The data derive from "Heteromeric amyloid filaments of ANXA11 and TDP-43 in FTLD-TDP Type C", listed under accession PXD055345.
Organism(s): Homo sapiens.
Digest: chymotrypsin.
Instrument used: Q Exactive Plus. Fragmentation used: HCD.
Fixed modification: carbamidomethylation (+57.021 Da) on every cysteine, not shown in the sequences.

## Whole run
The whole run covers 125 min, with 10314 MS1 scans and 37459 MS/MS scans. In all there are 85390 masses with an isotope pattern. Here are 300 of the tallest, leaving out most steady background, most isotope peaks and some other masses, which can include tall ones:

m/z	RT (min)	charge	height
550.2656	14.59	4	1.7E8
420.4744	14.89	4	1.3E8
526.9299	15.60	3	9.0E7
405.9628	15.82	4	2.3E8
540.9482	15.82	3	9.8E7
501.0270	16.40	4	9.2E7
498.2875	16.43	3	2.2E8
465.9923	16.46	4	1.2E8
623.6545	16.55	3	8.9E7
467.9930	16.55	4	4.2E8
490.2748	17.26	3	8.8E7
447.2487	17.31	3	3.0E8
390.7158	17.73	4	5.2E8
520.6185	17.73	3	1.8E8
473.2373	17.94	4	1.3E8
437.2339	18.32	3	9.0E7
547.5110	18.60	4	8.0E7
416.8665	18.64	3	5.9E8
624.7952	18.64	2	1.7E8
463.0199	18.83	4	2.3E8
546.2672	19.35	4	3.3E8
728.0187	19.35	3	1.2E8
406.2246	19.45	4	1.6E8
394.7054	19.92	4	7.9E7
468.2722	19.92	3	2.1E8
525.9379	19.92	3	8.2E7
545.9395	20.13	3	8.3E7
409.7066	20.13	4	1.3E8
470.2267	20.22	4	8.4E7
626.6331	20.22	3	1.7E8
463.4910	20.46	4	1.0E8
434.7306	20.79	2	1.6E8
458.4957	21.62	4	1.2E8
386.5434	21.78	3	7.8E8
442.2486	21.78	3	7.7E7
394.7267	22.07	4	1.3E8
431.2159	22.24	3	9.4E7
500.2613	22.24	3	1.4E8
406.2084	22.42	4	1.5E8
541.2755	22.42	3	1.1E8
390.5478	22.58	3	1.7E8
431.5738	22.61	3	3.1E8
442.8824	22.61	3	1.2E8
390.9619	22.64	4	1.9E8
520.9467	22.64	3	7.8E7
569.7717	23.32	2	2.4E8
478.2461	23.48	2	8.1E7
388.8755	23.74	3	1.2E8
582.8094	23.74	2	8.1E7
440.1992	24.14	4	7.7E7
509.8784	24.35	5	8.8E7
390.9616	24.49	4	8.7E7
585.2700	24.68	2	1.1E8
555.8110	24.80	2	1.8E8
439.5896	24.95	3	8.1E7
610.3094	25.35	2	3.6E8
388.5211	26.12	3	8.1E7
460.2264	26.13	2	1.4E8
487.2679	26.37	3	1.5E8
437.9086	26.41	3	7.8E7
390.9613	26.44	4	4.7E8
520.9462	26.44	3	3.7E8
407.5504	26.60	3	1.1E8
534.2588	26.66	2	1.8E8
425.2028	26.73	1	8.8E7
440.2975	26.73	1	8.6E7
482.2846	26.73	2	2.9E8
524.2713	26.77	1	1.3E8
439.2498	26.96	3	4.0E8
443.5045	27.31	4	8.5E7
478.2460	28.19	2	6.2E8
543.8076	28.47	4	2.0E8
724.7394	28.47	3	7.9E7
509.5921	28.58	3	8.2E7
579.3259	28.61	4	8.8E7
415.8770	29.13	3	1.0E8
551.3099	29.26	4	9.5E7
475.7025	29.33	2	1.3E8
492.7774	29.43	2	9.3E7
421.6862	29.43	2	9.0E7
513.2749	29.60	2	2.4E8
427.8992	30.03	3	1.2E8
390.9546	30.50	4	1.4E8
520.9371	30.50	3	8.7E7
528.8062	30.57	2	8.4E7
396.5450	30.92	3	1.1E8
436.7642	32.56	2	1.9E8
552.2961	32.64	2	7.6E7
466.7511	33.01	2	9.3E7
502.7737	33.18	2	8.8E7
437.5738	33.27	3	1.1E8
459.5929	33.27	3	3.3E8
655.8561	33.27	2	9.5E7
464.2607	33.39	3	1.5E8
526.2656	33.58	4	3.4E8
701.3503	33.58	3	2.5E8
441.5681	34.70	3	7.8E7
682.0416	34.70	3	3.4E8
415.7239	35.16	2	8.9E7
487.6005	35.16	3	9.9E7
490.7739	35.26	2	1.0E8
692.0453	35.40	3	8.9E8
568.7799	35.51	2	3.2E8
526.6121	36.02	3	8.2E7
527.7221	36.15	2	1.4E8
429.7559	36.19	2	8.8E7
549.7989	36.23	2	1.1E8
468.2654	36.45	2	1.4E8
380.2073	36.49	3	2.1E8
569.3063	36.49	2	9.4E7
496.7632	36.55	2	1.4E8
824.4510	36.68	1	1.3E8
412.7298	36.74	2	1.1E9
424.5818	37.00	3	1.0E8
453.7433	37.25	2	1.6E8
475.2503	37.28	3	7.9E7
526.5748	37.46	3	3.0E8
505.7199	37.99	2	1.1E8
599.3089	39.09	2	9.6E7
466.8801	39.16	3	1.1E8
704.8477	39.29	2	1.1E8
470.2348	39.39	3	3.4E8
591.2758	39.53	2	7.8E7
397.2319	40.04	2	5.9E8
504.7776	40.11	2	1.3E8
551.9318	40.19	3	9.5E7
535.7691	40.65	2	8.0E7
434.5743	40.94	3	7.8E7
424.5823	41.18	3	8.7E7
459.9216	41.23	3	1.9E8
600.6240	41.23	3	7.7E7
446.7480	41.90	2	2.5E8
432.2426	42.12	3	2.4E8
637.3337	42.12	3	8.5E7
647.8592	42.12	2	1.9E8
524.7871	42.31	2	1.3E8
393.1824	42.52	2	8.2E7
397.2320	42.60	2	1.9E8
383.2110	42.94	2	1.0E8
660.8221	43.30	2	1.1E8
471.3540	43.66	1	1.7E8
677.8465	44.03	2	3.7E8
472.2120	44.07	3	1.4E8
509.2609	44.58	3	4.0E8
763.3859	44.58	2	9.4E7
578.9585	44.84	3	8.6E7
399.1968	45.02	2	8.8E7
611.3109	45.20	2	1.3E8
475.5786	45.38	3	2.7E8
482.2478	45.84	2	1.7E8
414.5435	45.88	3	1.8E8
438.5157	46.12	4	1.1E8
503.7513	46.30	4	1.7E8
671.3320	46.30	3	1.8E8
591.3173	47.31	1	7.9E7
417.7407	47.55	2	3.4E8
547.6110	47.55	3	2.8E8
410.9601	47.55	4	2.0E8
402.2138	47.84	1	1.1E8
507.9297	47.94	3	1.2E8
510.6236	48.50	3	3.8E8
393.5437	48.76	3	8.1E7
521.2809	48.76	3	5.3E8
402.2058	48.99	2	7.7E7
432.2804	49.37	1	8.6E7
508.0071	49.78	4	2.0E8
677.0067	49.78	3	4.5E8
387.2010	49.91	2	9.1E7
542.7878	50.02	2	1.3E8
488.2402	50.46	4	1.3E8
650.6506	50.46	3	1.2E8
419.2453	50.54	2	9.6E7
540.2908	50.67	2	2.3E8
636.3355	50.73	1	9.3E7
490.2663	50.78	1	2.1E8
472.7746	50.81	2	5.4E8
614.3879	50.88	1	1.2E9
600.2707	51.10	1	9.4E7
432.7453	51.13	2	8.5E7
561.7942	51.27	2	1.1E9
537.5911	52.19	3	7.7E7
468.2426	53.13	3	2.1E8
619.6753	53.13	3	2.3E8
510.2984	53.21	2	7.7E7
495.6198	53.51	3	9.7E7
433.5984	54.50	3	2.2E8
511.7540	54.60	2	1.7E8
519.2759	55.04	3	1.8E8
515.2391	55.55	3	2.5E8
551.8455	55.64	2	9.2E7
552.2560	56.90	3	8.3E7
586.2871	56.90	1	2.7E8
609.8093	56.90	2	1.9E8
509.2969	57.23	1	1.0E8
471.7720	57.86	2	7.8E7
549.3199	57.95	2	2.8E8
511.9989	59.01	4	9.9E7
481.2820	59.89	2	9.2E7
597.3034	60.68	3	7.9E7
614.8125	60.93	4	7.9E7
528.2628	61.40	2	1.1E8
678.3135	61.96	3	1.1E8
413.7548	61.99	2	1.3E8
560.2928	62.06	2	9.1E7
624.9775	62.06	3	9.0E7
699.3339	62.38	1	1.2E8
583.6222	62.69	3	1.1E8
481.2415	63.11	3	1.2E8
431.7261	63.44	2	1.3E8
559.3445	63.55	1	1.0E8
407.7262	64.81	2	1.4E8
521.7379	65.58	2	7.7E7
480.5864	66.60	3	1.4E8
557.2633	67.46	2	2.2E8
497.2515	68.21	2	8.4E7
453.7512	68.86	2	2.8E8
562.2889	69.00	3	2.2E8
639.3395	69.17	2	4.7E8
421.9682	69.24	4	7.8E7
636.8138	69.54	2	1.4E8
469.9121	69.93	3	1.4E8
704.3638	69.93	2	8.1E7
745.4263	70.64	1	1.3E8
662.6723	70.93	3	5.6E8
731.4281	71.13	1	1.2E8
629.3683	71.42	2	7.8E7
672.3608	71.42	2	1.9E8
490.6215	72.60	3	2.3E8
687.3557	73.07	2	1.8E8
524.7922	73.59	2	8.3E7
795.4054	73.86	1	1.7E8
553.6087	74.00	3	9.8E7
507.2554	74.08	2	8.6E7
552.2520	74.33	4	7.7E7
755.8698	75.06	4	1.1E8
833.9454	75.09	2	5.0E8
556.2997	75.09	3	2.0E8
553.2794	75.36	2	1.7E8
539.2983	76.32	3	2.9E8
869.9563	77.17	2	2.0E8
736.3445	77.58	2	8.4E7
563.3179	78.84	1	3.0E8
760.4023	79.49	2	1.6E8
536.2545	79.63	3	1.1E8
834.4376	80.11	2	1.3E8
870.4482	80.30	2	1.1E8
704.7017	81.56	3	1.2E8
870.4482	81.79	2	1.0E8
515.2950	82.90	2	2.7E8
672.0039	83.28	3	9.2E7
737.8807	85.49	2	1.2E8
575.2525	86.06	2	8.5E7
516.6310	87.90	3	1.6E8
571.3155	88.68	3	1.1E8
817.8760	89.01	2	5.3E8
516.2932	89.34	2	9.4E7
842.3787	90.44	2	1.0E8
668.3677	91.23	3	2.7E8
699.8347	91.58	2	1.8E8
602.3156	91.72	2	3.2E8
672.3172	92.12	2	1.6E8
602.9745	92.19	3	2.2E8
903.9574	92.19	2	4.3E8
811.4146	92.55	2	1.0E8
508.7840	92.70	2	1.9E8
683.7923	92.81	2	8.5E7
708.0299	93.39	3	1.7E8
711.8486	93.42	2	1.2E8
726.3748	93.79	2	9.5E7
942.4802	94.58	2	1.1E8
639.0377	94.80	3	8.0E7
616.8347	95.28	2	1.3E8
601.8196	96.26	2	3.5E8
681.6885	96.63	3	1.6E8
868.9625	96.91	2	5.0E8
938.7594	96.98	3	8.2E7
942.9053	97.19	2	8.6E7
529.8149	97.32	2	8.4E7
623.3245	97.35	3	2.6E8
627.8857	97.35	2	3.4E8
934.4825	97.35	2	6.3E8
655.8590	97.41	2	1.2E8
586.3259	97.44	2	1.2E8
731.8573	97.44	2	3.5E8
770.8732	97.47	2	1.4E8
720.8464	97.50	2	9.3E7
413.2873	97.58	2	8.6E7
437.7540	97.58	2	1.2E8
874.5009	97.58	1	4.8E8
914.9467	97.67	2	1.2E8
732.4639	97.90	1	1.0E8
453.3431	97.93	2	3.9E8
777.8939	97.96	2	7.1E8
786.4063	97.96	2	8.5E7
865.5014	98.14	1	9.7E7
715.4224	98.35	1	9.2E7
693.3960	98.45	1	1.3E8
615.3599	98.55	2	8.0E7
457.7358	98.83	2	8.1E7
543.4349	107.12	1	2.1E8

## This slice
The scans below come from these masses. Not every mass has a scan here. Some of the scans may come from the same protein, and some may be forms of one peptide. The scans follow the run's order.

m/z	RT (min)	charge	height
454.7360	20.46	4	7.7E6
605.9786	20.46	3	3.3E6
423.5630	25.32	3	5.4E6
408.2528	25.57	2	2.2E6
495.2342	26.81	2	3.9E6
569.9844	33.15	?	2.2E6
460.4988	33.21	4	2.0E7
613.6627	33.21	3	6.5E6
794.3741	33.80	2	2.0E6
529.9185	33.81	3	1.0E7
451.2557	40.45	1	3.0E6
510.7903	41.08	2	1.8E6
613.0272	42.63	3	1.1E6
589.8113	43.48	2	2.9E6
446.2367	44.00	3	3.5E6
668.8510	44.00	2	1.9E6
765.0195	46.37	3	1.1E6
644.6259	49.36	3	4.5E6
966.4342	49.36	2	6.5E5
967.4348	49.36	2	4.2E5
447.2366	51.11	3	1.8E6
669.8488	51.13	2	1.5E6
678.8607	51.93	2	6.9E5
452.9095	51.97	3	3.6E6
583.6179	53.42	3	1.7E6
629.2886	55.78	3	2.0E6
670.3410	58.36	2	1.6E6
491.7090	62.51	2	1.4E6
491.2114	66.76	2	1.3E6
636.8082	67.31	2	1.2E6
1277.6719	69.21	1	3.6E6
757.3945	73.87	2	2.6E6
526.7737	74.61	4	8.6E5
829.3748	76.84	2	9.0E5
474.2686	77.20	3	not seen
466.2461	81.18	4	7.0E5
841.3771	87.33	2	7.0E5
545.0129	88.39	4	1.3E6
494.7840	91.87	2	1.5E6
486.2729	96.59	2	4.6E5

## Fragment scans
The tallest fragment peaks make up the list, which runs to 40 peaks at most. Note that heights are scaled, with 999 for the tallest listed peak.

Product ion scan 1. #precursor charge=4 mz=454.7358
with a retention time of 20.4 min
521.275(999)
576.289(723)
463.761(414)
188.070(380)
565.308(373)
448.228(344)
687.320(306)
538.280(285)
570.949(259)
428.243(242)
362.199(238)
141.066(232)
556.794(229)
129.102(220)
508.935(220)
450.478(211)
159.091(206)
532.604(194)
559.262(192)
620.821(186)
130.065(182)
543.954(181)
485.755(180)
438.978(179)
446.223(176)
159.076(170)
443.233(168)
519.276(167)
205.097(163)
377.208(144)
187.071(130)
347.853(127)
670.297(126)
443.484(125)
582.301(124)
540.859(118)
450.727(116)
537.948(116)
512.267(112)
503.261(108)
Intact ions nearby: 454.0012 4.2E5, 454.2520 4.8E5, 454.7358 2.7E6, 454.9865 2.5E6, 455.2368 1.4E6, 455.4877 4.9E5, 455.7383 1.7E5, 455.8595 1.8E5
Assignment: ADLARRKDDAQQRSW, probability 0.99
Peaks accounted for:
- a2, 159.076
- Imm-W, 159.091
- b2, 187.071
- y1, 205.097
- b9^3, 347.853
- y3, 448.228
- parent-17^4, 450.478
- parent-17^4+i, 450.727
- b8^2, 463.761
- b13^3, 508.935
- b9-18^2, 512.267
- b9^2, 521.275
- b14^3, 537.948
- y13^3, 543.954
- b10^2, 556.794
- y4-17, 559.262
- y4, 576.289
- y14^3, 582.301
- b11^2, 620.821
- y5-17, 687.320

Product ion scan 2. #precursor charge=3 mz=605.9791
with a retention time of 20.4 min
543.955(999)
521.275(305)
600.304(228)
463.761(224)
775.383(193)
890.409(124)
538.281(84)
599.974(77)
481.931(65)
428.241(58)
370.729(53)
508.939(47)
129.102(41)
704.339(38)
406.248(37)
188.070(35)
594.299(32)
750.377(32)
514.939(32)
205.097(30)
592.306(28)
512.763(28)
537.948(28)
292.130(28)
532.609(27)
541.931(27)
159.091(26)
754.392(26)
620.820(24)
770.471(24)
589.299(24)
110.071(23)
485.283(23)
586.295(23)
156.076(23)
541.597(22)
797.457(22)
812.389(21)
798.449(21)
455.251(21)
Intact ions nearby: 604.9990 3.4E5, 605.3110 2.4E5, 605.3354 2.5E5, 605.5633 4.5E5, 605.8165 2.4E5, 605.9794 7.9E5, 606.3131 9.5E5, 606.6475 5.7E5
Same neutral mass as scan 1, in a different charge state and at about the same time. Recurring here: scan 1's b8^2, b9^2, b11^2, y1 and y13^3.
Assignment: ADLARRKDDAQQRSW, probability 0.99
Peaks accounted for:
- Imm-W, 159.091
- y1, 205.097
- y2, 292.130
- b7^2, 406.248
- b8-17^2, 455.251
- b8^2, 463.761
- b9-17^2, 512.763
- b9^2, 521.275
- y13^3, 543.955
- parent-18^3, 599.974
- parent-17^3, 600.304
- b11^2, 620.820
- y5, 704.339
- y12-17^2, 750.377
- b13-17^2, 754.392
- y6, 775.383
- y7, 890.409

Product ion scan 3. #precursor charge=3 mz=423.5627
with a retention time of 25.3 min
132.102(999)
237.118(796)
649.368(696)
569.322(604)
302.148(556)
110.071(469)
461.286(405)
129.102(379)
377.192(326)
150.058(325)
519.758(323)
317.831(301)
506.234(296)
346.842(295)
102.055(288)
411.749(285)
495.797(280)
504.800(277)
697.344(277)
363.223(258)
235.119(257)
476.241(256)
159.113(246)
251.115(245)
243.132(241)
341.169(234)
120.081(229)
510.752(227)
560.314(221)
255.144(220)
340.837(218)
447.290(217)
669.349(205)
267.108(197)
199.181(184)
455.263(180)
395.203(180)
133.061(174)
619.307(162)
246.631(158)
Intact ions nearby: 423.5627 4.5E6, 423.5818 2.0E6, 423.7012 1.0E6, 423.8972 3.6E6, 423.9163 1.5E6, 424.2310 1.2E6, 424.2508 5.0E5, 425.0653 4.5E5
Assignment: KHEPQPPHSVL, probability 0.99
Peaks accounted for:
- Imm-E, 102.055
- Imm-H, 110.071
- y1, 132.102
- b4^2, 246.631
- b5-17^2, 302.148
- b3-18, 377.192
- b3, 395.203
- y4, 455.263
- b8^2, 476.241
- b9-18^2, 510.752
- b9^2, 519.758
- y6, 649.368

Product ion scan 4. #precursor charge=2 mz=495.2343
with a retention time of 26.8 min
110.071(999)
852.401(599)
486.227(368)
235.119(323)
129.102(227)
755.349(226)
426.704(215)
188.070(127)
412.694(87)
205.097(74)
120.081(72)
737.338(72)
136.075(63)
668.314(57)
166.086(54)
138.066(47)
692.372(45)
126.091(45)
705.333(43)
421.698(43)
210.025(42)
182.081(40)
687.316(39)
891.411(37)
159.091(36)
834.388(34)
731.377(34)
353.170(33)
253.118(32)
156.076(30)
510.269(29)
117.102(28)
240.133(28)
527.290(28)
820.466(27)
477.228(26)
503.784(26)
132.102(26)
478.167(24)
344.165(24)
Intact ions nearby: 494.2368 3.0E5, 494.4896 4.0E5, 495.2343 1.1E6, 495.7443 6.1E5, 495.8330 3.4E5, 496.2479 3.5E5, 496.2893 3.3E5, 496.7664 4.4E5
Assignment: HPSCRVSF, probability 0.99
Peaks accounted for:
- Imm-H, 110.071
- Imm-F, 120.081
- y1, 166.086
- b2, 235.119
- y2, 253.118
- b7^2, 412.694
- y7^2, 426.704
- parent-18^2, 486.227
- y5, 668.314
- y6, 755.349
- y7-18, 834.388
- y7, 852.401

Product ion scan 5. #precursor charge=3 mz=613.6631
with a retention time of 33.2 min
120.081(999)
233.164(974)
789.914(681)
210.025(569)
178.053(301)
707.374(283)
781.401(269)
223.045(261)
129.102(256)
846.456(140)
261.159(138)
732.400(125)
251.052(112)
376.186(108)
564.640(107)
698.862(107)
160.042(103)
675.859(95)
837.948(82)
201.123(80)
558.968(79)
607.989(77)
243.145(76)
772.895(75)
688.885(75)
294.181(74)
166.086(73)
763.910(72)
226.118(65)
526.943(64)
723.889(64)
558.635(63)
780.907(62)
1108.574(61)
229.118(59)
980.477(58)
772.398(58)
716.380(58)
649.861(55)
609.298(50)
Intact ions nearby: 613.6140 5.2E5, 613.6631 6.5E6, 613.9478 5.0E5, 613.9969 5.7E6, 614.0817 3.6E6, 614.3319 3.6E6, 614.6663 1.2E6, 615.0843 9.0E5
Assignment: FIDLNKKENKNSNKF, probability 0.99
Peaks accounted for:
- Imm-F, 120.081
- y1, 166.086
- int ID-28, 201.123
- int ID, 229.118
- a2, 233.164
- int NK, 243.145
- b2, 261.159
- y2, 294.181
- b3, 376.186
- y13^3, 526.943
- y14^3, 564.640
- parent-17^3, 607.989
- y5, 609.298
- y11^2, 675.859
- b12-18^2, 707.374
- b12^2, 716.380
- y12-17^2, 723.889
- y12^2, 732.400
- y13-18^2, 780.907
- y13-17^2, 781.401
- y13^2, 789.914
- y14-17^2, 837.948
- y14^2, 846.456
- y8, 980.477
- y9, 1108.574

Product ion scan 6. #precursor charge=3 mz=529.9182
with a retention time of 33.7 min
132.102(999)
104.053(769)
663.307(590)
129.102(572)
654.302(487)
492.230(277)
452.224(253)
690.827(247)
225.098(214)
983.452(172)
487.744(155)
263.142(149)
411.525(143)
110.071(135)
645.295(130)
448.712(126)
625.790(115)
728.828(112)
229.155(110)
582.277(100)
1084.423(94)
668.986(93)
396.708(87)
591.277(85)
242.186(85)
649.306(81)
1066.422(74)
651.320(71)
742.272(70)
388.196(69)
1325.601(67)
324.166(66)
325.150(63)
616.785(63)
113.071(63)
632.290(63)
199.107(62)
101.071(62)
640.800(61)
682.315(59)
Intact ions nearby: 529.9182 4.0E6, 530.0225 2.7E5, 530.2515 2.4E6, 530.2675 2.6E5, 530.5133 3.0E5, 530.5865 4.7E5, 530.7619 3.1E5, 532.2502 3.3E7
Assignment: LKDNSGSHGSPTSGML, probability 0.90
Peaks accounted for:
- Imm-M, 104.053
- Imm-H, 110.071
- y1, 132.102
- int PT, 199.107
- int SH, 225.098
- b2, 242.186
- y2, 263.142
- b9^2, 448.712
- b10^2, 492.230
- b12-18^2, 582.277
- b12^2, 591.277
- b13-18^2, 625.790
- b14-18^2, 654.302
- b14^2, 663.307
- b15^2, 728.828
- b10, 983.452
- b14, 1325.601

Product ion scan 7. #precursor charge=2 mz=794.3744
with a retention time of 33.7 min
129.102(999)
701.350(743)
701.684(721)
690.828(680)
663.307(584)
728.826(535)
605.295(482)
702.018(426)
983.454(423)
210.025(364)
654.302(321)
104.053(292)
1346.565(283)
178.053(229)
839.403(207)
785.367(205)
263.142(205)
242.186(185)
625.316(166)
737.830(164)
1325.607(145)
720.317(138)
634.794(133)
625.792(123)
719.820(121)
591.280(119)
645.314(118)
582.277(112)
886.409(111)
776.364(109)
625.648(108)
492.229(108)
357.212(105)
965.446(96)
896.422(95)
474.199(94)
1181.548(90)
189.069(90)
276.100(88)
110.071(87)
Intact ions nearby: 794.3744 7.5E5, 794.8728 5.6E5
The same neutral mass as scan 6, at another charge and at about the same time. Shared peaks include scan 6's b2, b10, b10^2, b12^2, b14, b14^2, b15^2 and y2.
Assignment: LKDNSGSHGSPTSGML, probability 0.99
Peaks accounted for:
- Imm-M, 104.053
- Imm-H, 110.071
- int GM, 189.069
- b2, 242.186
- y2, 263.142
- int SGM, 276.100
- b3, 357.212
- int PTSGM, 474.199
- b10^2, 492.229
- b12-18^2, 582.277
- b12^2, 591.280
- y6, 605.295
- b13-18^2, 625.792
- b13^2, 634.794
- b14-18^2, 654.302
- b14^2, 663.307
- b15-18^2, 719.820
- b15-17^2, 720.317
- b15^2, 728.826
- y15^2, 737.830
- parent-18^2, 785.367
- b8, 839.403
- y9, 886.409
- b9, 896.422
- b10-18, 965.446
- b10, 983.454
- b12, 1181.548
- b14, 1325.607
- y14, 1346.565

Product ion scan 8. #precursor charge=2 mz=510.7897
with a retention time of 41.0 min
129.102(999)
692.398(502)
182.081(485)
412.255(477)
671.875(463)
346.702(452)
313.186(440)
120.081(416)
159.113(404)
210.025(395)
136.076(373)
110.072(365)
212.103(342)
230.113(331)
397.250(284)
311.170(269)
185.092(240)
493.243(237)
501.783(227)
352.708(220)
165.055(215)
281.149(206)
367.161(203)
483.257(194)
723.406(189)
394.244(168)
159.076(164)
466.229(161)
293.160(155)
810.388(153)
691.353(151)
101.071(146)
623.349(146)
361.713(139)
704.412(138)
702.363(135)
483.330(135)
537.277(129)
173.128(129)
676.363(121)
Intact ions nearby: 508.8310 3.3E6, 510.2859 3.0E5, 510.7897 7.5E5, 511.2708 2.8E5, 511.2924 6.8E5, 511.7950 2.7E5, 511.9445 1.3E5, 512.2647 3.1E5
Assignment: QTVPSKVVY, probability 0.99
Peaks accounted for:
- a1, 101.071
- Imm-Y, 136.076
- y1, 182.081
- b2-18, 212.103
- b2, 230.113
- y2, 281.149
- b3-18, 311.170
- int PSK, 313.186
- y6^2, 346.702
- b7-18^2, 361.713
- int VPSK, 412.255
- parent-18^2, 501.783
- b6-18, 623.349
- y6, 692.398
- b7-17, 723.406

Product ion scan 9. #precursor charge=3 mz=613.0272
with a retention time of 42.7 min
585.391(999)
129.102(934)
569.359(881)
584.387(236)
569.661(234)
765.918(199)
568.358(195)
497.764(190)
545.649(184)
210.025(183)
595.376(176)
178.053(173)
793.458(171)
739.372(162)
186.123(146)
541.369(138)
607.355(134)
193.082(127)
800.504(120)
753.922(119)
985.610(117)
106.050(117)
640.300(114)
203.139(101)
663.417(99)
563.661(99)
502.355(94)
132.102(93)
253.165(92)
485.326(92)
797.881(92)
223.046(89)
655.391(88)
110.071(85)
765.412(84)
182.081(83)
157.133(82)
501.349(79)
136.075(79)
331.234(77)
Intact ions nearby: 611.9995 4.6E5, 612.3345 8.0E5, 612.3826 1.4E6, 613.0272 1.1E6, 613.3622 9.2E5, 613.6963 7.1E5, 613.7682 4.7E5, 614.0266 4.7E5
Assignment: [-17.0265]-QSKNAGAVIGKGGKNIKAL, probability 0.90
Peaks accounted for:
- y1, 132.102
- y2, 203.139
- y3, 331.234
- parent-17^3, 607.355
- b7, 640.300
- y14^2, 663.417
- b8, 739.372
- b16^2, 753.922
- y8, 800.504
- y10, 985.610

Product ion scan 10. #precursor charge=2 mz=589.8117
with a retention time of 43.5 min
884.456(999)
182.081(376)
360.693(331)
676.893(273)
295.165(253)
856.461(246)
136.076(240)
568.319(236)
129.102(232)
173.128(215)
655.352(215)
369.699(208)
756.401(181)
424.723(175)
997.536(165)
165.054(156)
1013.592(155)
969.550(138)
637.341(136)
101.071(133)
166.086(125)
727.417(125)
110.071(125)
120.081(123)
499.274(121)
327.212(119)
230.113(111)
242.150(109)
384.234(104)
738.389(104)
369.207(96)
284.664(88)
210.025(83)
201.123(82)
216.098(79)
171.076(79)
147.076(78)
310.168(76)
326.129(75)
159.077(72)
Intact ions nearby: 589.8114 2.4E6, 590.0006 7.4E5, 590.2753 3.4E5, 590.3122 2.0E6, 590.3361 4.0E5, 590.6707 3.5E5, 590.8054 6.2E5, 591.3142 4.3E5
Assignment: RAVGPSSTQLY, probability 0.99
Peaks accounted for:
- Imm-Q, 101.071
- Imm-Y, 136.076
- y1, 182.081
- int TQ, 230.113
- int QL, 242.150
- b6^2, 284.664
- y2, 295.165
- b3, 327.212
- b8-18^2, 369.699
- b4, 384.234
- b10^2, 499.274
- b6, 568.319
- b7-18, 637.341
- b7, 655.352
- b8-18, 738.389
- b8, 756.401
- a9, 856.461
- b9, 884.456
- a10, 969.550
- b10, 997.536

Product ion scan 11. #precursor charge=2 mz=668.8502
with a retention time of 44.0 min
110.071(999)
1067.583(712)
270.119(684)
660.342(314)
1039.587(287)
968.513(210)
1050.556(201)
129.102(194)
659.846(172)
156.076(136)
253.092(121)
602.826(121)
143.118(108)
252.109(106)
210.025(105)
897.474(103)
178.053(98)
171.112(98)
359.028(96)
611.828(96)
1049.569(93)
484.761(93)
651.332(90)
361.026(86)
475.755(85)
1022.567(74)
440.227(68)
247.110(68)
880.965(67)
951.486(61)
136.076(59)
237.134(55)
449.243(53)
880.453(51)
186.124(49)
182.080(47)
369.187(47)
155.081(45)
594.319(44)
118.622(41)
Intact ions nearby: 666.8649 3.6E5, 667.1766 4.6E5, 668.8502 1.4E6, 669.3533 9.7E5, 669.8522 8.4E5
Assignment: QAIDRAIEAVHN, probability 0.90
Peaks accounted for:
- Imm-H, 110.071
- int AV-28, 143.118
- int AV, 171.112
- int VH, 237.134
- y2-18, 252.109
- y2-17, 253.092
- y2, 270.119
- y3, 369.187
- y4, 440.227
- b8^2, 449.243
- b9-18^2, 475.755
- b9^2, 484.761
- b11^2, 602.826
- parent-18^2, 659.846
- parent-17^2, 660.342
- b8-17, 880.453
- b8, 897.474
- b9-17, 951.486
- b9, 968.513
- a10, 1039.587
- b10-18, 1049.569
- b10-17, 1050.556
- b10, 1067.583

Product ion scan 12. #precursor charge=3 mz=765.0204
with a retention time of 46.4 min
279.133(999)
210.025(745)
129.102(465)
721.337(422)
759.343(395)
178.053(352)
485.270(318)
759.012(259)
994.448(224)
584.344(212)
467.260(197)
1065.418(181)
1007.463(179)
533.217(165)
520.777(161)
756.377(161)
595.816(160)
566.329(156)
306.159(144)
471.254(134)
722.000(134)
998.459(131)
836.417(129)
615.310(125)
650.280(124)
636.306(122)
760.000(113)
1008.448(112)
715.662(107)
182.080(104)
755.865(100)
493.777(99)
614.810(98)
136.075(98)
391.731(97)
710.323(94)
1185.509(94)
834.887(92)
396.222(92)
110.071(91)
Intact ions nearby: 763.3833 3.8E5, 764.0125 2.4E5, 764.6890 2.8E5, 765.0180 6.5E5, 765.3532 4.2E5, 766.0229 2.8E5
Assignment: RRILNEEETSPQCQMDRM, probability 0.60
Peaks accounted for:
- y2, 306.159
- b6^2, 391.731
- b8^2, 520.777
- y8^2, 533.217
- b10^2, 614.810
- b10^2+i, 615.310
- parent-18^3, 759.012
- parent-17^3, 759.343
- b16^2, 994.448
- y8, 1065.418

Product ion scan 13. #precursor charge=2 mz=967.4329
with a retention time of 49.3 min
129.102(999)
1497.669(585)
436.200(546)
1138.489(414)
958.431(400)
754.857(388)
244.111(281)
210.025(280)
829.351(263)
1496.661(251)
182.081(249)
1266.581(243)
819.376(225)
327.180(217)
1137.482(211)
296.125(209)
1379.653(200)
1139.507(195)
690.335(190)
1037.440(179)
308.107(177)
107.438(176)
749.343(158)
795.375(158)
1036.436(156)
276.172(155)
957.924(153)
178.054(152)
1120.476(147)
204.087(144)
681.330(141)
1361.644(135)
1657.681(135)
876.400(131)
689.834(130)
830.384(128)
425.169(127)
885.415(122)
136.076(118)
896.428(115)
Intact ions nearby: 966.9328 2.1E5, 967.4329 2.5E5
Assignment: KFCPTCGN[+0.9840]ATKIEEGGY isolated at M+1, probability 0.85
Peaks accounted for:
- Imm-Y, 136.076
- y1, 182.081
- b2, 276.172
- y3, 296.125
- int FC, 308.107
- y4, 425.169
- b3, 436.200
- b12-18^2, 681.330
- b12^2, 690.335
- y14^2, 749.343
- b13^2, 754.857
- y7, 795.375
- b14^2, 819.376
- y15^2, 829.351
- b16^2, 876.400
- y8, 896.428
- parent-18^2, 957.924
- parent-17^2, 958.431
- b9, 1037.440
- b10-18, 1120.476
- b10, 1138.489
- y11, 1139.507
- b11, 1266.581
- b12-18, 1361.644
- b12, 1379.653
- y14, 1497.669
- y15, 1657.681

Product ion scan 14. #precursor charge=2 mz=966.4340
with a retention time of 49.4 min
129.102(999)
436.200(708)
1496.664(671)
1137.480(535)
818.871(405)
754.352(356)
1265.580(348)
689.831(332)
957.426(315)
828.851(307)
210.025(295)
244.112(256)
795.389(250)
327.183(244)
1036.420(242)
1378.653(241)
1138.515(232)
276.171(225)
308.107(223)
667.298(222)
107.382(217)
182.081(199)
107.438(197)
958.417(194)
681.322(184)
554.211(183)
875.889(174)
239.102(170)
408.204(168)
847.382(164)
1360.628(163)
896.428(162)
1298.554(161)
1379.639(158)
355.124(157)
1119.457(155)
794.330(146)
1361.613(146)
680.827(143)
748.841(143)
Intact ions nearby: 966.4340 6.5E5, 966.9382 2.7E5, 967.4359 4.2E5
Assignment: KFCPTCGNATKIEEGGY, probability 0.99
Peaks accounted for:
- y1, 182.081
- y2, 239.102
- b2, 276.171
- int FC, 308.107
- a3, 408.204
- b3, 436.200
- y5, 554.211
- y6, 667.298
- b12-18^2, 680.827
- b12-17^2, 681.322
- b12^2, 689.831
- y14^2, 748.841
- b13^2, 754.352
- b6, 794.330
- y7, 795.389
- b14^2, 818.871
- y15^2, 828.851
- b15^2, 847.382
- b16^2, 875.889
- y8, 896.428
- parent-18^2, 957.426
- b9, 1036.420
- b10-18, 1119.457
- b10, 1137.480
- y11, 1138.515
- b11, 1265.580
- y12, 1298.554
- b12-18, 1360.628
- b12-17, 1361.613
- b12, 1378.653
- y14, 1496.664

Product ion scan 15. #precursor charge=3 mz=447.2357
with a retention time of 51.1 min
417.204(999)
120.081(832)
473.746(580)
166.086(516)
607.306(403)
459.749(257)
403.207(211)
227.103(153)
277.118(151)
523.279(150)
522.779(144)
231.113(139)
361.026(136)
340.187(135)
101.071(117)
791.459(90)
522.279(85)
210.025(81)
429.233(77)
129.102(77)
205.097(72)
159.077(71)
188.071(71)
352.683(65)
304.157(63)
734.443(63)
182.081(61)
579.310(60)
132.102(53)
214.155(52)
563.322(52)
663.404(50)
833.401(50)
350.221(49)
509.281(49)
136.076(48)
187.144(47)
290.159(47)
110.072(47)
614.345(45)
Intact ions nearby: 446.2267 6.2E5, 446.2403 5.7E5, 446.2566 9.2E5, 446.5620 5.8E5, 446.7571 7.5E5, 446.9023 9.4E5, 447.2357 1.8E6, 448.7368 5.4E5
Assignment: AARNGHPEIVQF isolated at M+1, probability 0.99
Peaks accounted for:
- Imm-Q, 101.071
- Imm-H, 110.072
- Imm-F, 120.081
- y1, 166.086
- int PE, 227.103
- y2-17, 277.118
- b6^2, 304.157
- int PEI, 340.187
- b7^2, 352.683
- b8^2, 417.204
- b9^2, 473.746
- b10^2, 523.279
- a6, 579.310
- b6, 607.306
- b8, 833.401

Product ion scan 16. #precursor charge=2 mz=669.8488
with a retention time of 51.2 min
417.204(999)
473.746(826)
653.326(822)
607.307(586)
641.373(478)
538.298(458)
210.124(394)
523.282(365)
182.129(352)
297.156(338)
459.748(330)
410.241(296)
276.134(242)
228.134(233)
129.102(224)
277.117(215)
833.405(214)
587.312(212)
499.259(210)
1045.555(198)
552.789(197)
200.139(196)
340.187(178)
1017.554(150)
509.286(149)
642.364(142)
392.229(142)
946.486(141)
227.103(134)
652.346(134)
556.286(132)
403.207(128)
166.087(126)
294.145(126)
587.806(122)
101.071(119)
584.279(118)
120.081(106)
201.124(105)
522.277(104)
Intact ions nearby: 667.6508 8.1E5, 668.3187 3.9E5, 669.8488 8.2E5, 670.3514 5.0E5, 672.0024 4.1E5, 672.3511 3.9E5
Assignment: AARNGHPEIVQF, probability 0.90
Peaks accounted for:
- Imm-Q, 101.071
- Imm-F, 120.081
- y1, 166.087
- y2-18, 276.134
- y2-17, 277.117
- y2, 294.145
- int PEI, 340.187
- b8^2, 417.204
- b9^2, 473.746
- b10^2, 523.282
- b11^2, 587.312
- b6, 607.307
- b8, 833.405
- b9, 946.486
- a10, 1017.554
- b10, 1045.555

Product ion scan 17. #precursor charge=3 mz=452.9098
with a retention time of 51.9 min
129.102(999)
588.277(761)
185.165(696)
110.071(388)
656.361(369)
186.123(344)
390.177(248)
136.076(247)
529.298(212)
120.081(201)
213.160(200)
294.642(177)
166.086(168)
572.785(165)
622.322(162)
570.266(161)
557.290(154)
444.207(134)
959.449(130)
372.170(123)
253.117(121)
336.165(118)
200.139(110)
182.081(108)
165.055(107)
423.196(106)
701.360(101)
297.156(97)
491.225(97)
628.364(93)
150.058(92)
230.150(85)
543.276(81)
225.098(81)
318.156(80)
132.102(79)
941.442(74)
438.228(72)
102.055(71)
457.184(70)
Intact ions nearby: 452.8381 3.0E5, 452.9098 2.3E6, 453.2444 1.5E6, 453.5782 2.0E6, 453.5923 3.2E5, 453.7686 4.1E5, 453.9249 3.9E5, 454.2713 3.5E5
Assignment: IVGKEEIPTHSF, probability 0.99
Peaks accounted for:
- Imm-E, 102.055
- Imm-H, 110.071
- Imm-F, 120.081
- y1, 166.086
- a2, 185.165
- int GK, 186.123
- b2, 213.160
- int HS, 225.098
- y2, 253.117
- y5^2, 294.642
- int PTH-18, 318.156
- int PTH, 336.165
- y3-18, 372.170
- y3, 390.177
- int PTHS, 423.196
- int GKEE, 444.207
- y4, 491.225
- y5-18, 570.266
- y10^2, 572.785
- y5, 588.277
- y11^2, 622.322
- a6, 628.364
- b6, 656.361
- y6, 701.360
- y8-18, 941.442
- y8, 959.449

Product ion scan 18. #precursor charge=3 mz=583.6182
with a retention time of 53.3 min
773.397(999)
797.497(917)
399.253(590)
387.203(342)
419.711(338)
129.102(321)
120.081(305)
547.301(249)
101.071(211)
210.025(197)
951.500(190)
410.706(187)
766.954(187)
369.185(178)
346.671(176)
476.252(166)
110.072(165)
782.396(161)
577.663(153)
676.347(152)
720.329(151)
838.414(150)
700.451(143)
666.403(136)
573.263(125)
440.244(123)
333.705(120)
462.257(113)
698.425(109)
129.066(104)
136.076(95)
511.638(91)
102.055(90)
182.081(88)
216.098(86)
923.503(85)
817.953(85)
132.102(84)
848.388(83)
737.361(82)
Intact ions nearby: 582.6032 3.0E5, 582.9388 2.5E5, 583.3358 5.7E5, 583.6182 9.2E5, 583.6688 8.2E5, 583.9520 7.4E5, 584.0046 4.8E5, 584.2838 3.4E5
Assignment: GGNKESFQQPEVRLC, probability 0.90
Peaks accounted for:
- Imm-Q, 101.071
- Imm-E, 102.055
- Imm-F, 120.081
- y6^2, 387.203
- y4, 547.301
- b6, 573.263
- y5, 676.347
- b7, 720.329
- y6, 773.397
- b8, 848.388

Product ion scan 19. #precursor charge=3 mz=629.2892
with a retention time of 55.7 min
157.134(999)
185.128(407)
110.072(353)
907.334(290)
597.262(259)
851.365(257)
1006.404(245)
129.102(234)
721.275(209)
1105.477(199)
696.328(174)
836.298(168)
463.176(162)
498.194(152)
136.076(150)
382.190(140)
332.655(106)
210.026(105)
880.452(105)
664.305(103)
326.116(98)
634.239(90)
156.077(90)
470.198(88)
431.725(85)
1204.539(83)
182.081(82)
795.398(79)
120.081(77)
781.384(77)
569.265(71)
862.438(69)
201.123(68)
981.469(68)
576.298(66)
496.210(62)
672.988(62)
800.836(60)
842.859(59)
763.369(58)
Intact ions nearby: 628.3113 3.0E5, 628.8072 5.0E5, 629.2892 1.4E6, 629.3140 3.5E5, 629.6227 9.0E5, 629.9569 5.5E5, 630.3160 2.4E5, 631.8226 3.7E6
Assignment: ALTSDGHVVVADSGNHCF, probability 0.99
Peaks accounted for:
- Imm-H, 110.072
- Imm-F, 120.081
- a2, 157.134
- b2, 185.128
- y2, 326.116
- b7-18^2, 332.655
- b8-18^2, 382.190
- b9-18^2, 431.725
- y3, 463.176
- y5, 634.239
- b7-18, 664.305
- y6, 721.275
- b8-18, 763.369
- b8, 781.384
- y15^2, 800.836
- y7, 836.298
- y16-17^2, 842.859
- y16^2, 851.365
- b9-18, 862.438
- b9, 880.452
- y8, 907.334
- y9, 1006.404
- y10, 1105.477
- y11, 1204.539

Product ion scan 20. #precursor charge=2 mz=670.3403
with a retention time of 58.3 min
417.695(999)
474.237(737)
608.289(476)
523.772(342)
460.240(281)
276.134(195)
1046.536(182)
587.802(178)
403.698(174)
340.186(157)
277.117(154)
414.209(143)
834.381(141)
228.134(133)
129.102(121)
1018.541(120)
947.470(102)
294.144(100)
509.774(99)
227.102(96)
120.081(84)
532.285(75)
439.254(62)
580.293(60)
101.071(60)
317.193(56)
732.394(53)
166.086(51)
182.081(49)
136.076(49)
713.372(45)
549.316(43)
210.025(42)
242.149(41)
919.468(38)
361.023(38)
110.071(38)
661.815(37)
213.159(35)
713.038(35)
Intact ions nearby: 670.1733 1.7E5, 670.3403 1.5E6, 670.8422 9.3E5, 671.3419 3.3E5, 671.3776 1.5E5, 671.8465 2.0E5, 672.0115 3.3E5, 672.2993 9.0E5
Relative to scan 16, the neutral mass is about 0.98 Da heavier. Shared peaks include that scan's y1 and y2. Moved by the same mass, divided by the ion's charge: scan 16's b6 to 608.289, b8 to 834.381, b8^2 to 417.695, b9 to 947.470, b9^2 to 474.237.
Assignment: AARN[+0.9840]GHPEIVQF, probability 0.95
Peaks accounted for:
- Imm-Q, 101.071
- Imm-H, 110.071
- Imm-F, 120.081
- y1, 166.086
- int IV, 213.159
- int PE, 227.102
- int VQ, 228.134
- y2-18, 276.134
- y2-17, 277.117
- y2, 294.144
- int PEI, 340.186
- b4, 414.209
- b8^2, 417.695
- int PEIV, 439.254
- b9^2, 474.237
- b10^2, 523.772
- a6, 580.293
- b11^2, 587.802
- b6, 608.289
- y6, 732.394
- b8, 834.381
- a9, 919.468
- b9, 947.470
- a10, 1018.541
- b10, 1046.536

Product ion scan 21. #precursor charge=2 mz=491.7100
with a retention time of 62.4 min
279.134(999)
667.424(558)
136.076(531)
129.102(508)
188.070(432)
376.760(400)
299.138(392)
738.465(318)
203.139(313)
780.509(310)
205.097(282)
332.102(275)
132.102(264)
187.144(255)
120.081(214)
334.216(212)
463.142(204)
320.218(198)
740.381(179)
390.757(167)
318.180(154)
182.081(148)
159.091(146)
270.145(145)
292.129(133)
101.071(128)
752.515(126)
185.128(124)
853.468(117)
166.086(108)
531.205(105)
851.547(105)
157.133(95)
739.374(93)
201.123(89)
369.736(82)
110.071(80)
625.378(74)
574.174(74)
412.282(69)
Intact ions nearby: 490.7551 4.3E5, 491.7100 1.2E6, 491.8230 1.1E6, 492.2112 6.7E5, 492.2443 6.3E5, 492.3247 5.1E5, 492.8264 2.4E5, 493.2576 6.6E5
Assignment: CGNMLQPY, probability 0.98
Peaks accounted for:
- Imm-Q, 101.071
- Imm-Y, 136.076
- y1, 182.081
- y2, 279.134
- b3, 332.102
- b4, 463.142

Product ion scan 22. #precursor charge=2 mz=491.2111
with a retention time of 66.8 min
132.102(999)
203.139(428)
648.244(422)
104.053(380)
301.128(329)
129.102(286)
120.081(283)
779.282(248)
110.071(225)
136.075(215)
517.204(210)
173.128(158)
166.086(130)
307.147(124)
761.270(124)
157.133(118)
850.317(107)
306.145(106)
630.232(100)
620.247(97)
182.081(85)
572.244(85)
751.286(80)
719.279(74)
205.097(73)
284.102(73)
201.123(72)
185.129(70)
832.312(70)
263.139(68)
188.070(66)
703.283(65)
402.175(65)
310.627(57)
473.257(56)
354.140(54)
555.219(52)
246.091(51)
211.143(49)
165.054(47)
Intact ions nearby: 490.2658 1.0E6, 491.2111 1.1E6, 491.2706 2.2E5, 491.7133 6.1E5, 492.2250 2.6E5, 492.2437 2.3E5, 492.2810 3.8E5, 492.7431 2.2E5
Assignment: YHTDMMAL, probability 0.95
Peaks accounted for:
- Imm-M, 104.053
- Imm-H, 110.071
- y1, 132.102
- Imm-Y, 136.075
- y2-18, 185.129
- y2, 203.139
- b2, 301.128
- int HTD, 354.140
- b3, 402.175
- b4, 517.204
- a5, 620.247
- b5-18, 630.232
- b5, 648.244
- a6, 751.286
- b6-18, 761.270
- b6, 779.282
- b7-18, 832.312
- b7, 850.317

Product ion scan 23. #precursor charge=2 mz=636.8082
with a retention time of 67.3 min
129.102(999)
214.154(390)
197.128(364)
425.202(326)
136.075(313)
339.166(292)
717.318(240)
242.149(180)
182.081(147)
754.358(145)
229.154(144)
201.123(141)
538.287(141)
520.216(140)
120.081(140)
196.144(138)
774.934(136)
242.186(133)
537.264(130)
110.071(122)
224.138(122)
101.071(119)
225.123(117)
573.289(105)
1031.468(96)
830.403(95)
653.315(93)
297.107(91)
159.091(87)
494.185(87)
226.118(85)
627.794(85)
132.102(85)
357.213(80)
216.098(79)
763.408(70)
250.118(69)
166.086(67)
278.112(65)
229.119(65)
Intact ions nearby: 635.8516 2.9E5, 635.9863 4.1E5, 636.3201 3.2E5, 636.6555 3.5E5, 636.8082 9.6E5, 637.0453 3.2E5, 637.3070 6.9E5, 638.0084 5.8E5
Assignment: QLNYTDIKDY, probability 0.99
Peaks accounted for:
- a1, 101.071
- Imm-Y, 136.075
- y1, 182.081
- int DI-28, 201.123
- a2, 214.154
- b2-18, 224.138
- b2-17, 225.123
- int DI, 229.119
- b2, 242.149
- int IK, 242.186
- int NY-28, 250.118
- int NY, 278.112
- y2, 297.107
- b3-17, 339.166
- int DIK, 357.213
- y3, 425.202
- int NYTD, 494.185
- b9-18^2, 537.264
- y4, 538.287
- y5, 653.315
- b6-18, 717.318
- y6, 754.358
- b7-18, 830.403
- y8, 1031.468

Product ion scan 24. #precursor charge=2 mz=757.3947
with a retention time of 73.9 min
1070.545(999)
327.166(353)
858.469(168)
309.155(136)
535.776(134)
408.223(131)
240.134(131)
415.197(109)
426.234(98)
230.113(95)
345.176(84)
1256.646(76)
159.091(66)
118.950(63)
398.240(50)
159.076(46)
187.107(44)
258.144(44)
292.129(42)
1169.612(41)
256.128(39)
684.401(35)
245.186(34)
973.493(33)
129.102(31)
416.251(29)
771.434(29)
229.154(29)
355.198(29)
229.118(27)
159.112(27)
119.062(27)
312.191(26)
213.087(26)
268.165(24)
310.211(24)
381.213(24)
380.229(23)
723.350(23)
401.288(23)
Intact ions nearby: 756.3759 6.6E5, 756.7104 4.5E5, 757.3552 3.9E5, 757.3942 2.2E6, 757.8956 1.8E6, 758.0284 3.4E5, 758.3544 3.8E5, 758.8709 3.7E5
Assignment: ASVSVPDSSGPERIL, probability 0.99
Peaks accounted for:
- b2, 159.076
- int SV-28, 159.112
- int SV, 187.107
- int PD, 213.087
- b3-18, 240.134
- y2, 245.186
- b3, 258.144
- b4-18, 327.166
- b4, 345.176
- y3, 401.288
- b5-18, 426.234
- y10^2, 535.776
- y6, 684.401
- y7, 771.434
- y8, 858.469
- y9, 973.493
- y10, 1070.545
- y11, 1169.612
- y12, 1256.646

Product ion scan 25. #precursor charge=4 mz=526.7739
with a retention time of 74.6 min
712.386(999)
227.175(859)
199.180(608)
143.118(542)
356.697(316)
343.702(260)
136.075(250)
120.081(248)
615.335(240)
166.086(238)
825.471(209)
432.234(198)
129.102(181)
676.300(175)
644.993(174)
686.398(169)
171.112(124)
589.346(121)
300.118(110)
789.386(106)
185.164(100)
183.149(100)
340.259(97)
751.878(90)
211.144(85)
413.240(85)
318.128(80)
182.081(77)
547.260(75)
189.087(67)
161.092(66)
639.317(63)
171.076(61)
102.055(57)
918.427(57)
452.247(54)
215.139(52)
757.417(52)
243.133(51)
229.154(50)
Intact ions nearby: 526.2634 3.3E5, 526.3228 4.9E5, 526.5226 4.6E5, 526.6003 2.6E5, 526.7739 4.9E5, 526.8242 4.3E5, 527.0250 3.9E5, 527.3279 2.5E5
Assignment: AVSTEIKVDKNEIEDARW isolated at M+1, probability 0.90
Peaks accounted for:
- Imm-E, 102.055
- a2, 143.118
- b2, 171.112
- int STE-18, 300.118
- int STE, 318.128
- b7-17^2, 356.697
- y3, 432.234
- y4, 547.260
- y16^3, 644.993
- y5, 676.300
- b7-17, 712.386
- y12^2, 751.878
- y6, 789.386
- y7, 918.427

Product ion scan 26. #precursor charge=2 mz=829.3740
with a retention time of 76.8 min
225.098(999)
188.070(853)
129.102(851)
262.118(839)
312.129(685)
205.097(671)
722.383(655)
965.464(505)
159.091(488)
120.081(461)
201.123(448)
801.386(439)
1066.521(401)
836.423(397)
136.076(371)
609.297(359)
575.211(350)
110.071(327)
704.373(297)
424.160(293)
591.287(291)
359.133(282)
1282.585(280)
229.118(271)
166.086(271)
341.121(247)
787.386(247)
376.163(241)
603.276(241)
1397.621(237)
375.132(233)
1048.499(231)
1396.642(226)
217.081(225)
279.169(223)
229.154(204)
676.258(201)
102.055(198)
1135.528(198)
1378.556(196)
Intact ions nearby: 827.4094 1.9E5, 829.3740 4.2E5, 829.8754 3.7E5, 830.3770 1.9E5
Assignment: SHSPSLLNETSENGW, probability 0.99
Peaks accounted for:
- Imm-E, 102.055
- Imm-H, 110.071
- Imm-W, 159.091
- int SL, 201.123
- y1, 205.097
- int SE, 217.081
- b2, 225.098
- y2, 262.118
- b3, 312.129
- y3-17, 359.133
- y3, 376.163
- y5-17, 575.211
- b6-18, 591.287
- b6, 609.297
- y6-17, 676.258
- b7-18, 704.373
- b7, 722.383
- b8, 836.423
- b9, 965.464
- b10-18, 1048.499
- b10, 1066.521
- b11-18, 1135.528
- b12, 1282.585
- b13, 1396.642

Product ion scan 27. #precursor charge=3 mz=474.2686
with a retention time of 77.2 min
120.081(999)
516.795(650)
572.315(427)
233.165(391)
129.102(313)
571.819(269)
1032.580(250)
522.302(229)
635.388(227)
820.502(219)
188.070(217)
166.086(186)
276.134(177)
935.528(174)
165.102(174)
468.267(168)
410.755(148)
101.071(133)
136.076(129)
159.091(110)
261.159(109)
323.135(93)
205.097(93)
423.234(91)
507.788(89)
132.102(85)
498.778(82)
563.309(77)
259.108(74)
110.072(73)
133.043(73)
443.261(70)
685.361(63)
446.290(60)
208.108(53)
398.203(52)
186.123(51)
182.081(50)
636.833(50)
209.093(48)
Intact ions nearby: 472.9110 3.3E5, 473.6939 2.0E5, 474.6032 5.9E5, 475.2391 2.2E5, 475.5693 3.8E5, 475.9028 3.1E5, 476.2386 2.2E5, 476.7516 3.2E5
Assignment: IFQPN[+0.9840]GKIVTRF, probability 0.99
Peaks accounted for:
- Imm-Q, 101.071
- Imm-F, 120.081
- y1, 166.086
- int GK, 186.123
- a2, 233.165
- b2, 261.159
- int FQ, 276.134
- int PN[+0.9840]GK, 398.203
- y7^2, 410.755
- y3, 423.234
- y8^2, 468.267
- y9-18^2, 507.788
- y9^2, 516.795
- y4, 522.302
- y10-18^2, 571.819
- y10-17^2, 572.315
- y5, 635.388
- y7, 820.502
- y8, 935.528
- y9, 1032.580

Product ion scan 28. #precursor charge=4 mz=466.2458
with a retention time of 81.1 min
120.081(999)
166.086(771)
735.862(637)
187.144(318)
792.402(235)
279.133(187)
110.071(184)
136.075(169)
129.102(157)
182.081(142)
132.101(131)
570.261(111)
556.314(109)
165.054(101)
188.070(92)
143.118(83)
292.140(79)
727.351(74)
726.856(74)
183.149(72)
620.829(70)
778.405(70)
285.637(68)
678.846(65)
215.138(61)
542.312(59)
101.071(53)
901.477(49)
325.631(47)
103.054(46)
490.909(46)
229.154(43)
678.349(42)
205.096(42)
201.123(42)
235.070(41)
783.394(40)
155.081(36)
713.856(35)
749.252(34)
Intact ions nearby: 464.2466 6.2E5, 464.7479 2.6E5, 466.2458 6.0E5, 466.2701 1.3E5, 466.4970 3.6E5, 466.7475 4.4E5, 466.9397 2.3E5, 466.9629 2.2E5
Assignment: STGKRKENPIEDDLIF, probability 0.90
Peaks accounted for:
- Imm-F, 120.081
- y1, 166.086
- b13^3, 490.909
- b10^2, 556.314
- b11^2, 620.829
- b12^2, 678.349
- b12^2+i, 678.846
- b13-18^2, 726.856
- b13-17^2, 727.351
- b13^2, 735.862
- b14-18^2, 783.394
- b14^2, 792.402
- b8, 901.477

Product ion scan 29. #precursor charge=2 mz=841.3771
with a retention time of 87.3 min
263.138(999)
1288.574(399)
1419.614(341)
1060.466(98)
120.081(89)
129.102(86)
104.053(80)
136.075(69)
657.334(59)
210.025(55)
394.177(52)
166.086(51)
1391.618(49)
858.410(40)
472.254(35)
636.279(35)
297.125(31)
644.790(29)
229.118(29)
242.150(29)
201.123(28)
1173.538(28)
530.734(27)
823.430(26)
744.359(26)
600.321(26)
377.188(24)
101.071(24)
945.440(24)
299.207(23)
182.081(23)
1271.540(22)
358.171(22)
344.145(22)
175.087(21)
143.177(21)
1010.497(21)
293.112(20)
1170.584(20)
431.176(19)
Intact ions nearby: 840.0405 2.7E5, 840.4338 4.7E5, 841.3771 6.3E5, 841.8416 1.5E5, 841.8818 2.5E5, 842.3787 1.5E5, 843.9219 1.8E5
Assignment: SRDLGQSNSDLDMPF, probability 0.99
Peaks accounted for:
- Imm-Q, 101.071
- Imm-M, 104.053
- Imm-F, 120.081
- y1, 166.086
- int DL-28, 201.123
- int DL, 229.118
- y2, 263.138
- int DLD, 344.145
- y3, 394.177
- int SDLD, 431.176
- b4, 472.254
- b10^2, 530.734
- b12-17^2, 636.279
- b12^2, 644.790
- b6, 657.334
- b7, 744.359
- b8, 858.410
- b9, 945.440
- b10, 1060.466
- b11, 1173.538
- b12-17, 1271.540
- b12, 1288.574
- a13, 1391.618
- b13, 1419.614

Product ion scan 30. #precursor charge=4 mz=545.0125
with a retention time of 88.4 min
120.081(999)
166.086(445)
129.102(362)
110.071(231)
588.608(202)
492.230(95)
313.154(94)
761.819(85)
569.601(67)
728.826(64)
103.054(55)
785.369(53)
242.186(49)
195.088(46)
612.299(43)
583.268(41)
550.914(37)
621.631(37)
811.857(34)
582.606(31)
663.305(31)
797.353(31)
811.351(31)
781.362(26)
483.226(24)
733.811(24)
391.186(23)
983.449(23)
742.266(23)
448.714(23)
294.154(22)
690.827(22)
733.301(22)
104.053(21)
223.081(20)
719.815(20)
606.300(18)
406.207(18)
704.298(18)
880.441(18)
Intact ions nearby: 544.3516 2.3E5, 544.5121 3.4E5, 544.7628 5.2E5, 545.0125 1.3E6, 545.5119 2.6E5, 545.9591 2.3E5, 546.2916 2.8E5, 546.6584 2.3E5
Assignment: LKDNSGSHGSPTSGMLHGVFF isolated at M+2, probability 0.99
Peaks accounted for:
- Imm-M, 104.053
- Imm-H, 110.071
- Imm-F, 120.081
- y1, 166.086
- int HG, 195.088
- b2, 242.186
- int HGV, 294.154
- y2, 313.154
- b9^2, 448.714
- b10-18^2, 483.226
- b10^2, 492.230
- b17^3, 569.601
- b18^3, 588.608
- y5, 606.300
- b19^3, 621.631
- b14^2, 663.305
- b15-18^2, 719.815
- b15^2, 728.826
- b16^2, 785.369
- b10, 983.449

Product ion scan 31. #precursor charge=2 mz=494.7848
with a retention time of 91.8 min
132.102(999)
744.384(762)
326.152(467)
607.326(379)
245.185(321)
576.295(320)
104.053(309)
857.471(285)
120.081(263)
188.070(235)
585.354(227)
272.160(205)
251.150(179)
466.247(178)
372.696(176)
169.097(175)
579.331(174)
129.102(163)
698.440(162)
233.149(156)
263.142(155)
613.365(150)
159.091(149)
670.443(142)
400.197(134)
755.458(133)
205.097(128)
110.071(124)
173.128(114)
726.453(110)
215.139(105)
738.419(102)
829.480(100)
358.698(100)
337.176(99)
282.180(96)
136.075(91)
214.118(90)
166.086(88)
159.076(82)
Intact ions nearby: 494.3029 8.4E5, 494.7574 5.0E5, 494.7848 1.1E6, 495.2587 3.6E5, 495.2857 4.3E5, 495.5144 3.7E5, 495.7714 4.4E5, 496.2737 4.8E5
Assignment: LHPPMPALL, probability 0.99
Peaks accounted for:
- Imm-M, 104.053
- Imm-H, 110.071
- y1, 132.102
- int PA, 169.097
- y2, 245.185
- b2, 251.150
- int PAL, 282.180
- int PPM, 326.152
- b6^2, 337.176
- b7^2, 372.696
- b5, 576.295
- int PPMPAL, 607.326
- y7, 738.419
- b7, 744.384
- b8, 857.471

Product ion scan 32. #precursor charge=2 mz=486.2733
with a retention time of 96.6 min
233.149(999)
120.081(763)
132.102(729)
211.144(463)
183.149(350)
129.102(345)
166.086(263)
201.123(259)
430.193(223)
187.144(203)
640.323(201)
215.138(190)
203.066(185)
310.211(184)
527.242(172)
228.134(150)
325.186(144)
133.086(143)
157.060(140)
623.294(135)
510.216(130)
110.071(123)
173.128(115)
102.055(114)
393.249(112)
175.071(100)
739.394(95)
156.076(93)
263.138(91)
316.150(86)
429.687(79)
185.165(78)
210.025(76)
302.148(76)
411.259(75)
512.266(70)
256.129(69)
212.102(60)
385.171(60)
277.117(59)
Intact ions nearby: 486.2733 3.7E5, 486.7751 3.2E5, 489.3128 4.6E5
Assignment: SDLNPLVTL, probability 0.99
Peaks accounted for:
- y1, 132.102
- int VT-28, 173.128
- a2, 175.071
- int PL-28, 183.149
- int VT, 201.123
- b2, 203.066
- int PL, 211.144
- int NP, 212.102
- y2-18, 215.138
- int LN, 228.134
- y2, 233.149
- int PLV, 310.211
- b3, 316.150
- int LNP, 325.186
- int PLVT, 411.259
- b4, 430.193
- b5-17, 510.216
- b5, 527.242
- b6-17, 623.294
- b6, 640.323
- b7, 739.394

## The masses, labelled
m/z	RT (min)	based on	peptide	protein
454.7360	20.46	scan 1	ADLARRKDDAQQRSW	NCKIPSD
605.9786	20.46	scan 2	ADLARRKDDAQQRSW	NCKIPSD
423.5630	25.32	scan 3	KHEPQPPHSVL	NCKIPSD
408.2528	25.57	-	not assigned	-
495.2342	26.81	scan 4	HPSCRVSF	TMEM135
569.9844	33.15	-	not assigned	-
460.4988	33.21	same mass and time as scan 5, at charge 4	FIDLNKKENKNSNKF	PHYHIP (or a close relative)
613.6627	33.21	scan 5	FIDLNKKENKNSNKF	PHYHIP (or a close relative)
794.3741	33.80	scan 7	LKDNSGSHGSPTSGML	PHYHIP
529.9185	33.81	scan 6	LKDNSGSHGSPTSGML	PHYHIP
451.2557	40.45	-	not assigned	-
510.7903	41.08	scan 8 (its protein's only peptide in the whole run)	QTVPSKVVY	MRPS24 (rests on one peptide)
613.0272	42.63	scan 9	[-17.0265]-QSKNAGAVIGKGGKNIKAL	HNRNPK
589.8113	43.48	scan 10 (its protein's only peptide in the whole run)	RAVGPSSTQLY	CYFIP1 (rests on one peptide)
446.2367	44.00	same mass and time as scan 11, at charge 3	QAIDRAIEAVHN	NCKIPSD
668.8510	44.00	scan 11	QAIDRAIEAVHN	NCKIPSD
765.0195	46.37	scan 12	RRILNEEETSPQCQMDRM (uncertain)	NCKIPSD, if the peptide is right
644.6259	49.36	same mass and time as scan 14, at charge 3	KFCPTCGNATKIEEGGY	NUDT12
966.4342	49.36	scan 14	KFCPTCGNATKIEEGGY	NUDT12
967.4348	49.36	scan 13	KFCPTCGN[+0.9840]ATKIEEGGY isolated at M+1	NUDT12
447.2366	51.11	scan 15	AARNGHPEIVQF isolated at M+1	NUDT12
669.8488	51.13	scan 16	AARNGHPEIVQF	NUDT12
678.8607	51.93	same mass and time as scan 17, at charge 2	IVGKEEIPTHSF	TMEM135
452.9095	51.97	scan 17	IVGKEEIPTHSF	TMEM135
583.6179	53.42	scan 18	GGNKESFQQPEVRLC	NUDT12
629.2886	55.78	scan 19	ALTSDGHVVVADSGNHCF	TRIM2
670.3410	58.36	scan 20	AARN[+0.9840]GHPEIVQF	NUDT12
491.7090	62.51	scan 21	CGNMLQPY	PHYHIP
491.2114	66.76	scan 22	YHTDMMAL	NCKIPSD
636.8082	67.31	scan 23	QLNYTDIKDY	NUDT12
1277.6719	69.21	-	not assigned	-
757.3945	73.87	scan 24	ASVSVPDSSGPERIL	HNRNPK
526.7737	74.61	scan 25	AVSTEIKVDKNEIEDARW isolated at M+1	NUDT12
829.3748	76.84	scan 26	SHSPSLLNETSENGW	NUDT12
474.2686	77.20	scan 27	IFQPN[+0.9840]GKIVTRF	TRIM2
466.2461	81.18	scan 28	STGKRKENPIEDDLIF	TRIM2
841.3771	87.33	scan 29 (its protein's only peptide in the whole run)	SRDLGQSNSDLDMPF	PPFIBP1 (rests on one peptide)
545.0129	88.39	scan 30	LKDNSGSHGSPTSGMLHGVFF isolated at M+2	PHYHIP
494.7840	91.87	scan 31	LHPPMPALL	NUDT12
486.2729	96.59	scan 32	SDLNPLVTL	NUDT12

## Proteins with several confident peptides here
- Scans 1, 2, 3, 11 and 22: 4 peptides of NCK-interacting protein with SH3 domain (NCKIPSD, Q9NZQ3). These scans cover residues 65-76, 387-401, 605-615 and 632-639 of its 722 residues. Scan 12 may belong here too.
- Scans 4 and 17: 2 peptides of Transmembrane protein 135 (TMEM135, Q86UB9). These scans cover residues 20-27 and 186-197 of its 458 residues.
- Scans 5, 6, 7, 21 and 30: 4 peptides of Phytanoyl-CoA hydroxylase-interacting protein (PHYHIP, Q92561). These scans cover residues 38-52 and 156-184 of its 330 residues. 1 of the peptides could also come from a close relative.
- Scans 9 and 24: 2 peptides of Heterogeneous nuclear ribonucleoprotein K (HNRNPK, P61978). These scans cover residues 50-68 and 74-88 of its 463 residues.
- Scans 13, 14, 15, 16, 18, 20, 23, 25, 26, 31 and 32: 8 peptides of NAD-capped RNA hydrolase NUDT12 (NUDT12, Q9BQG2). These scans cover residues 33-47, 53-64, 154-187, 250-258, 282-298 and 404-421 of its 462 residues.
- Scans 19, 27 and 28: 3 peptides of Tripartite motif-containing protein 2 (TRIM2, Q9C040). These scans cover residues 459-474, 601-612 and 720-737 of its 744 residues.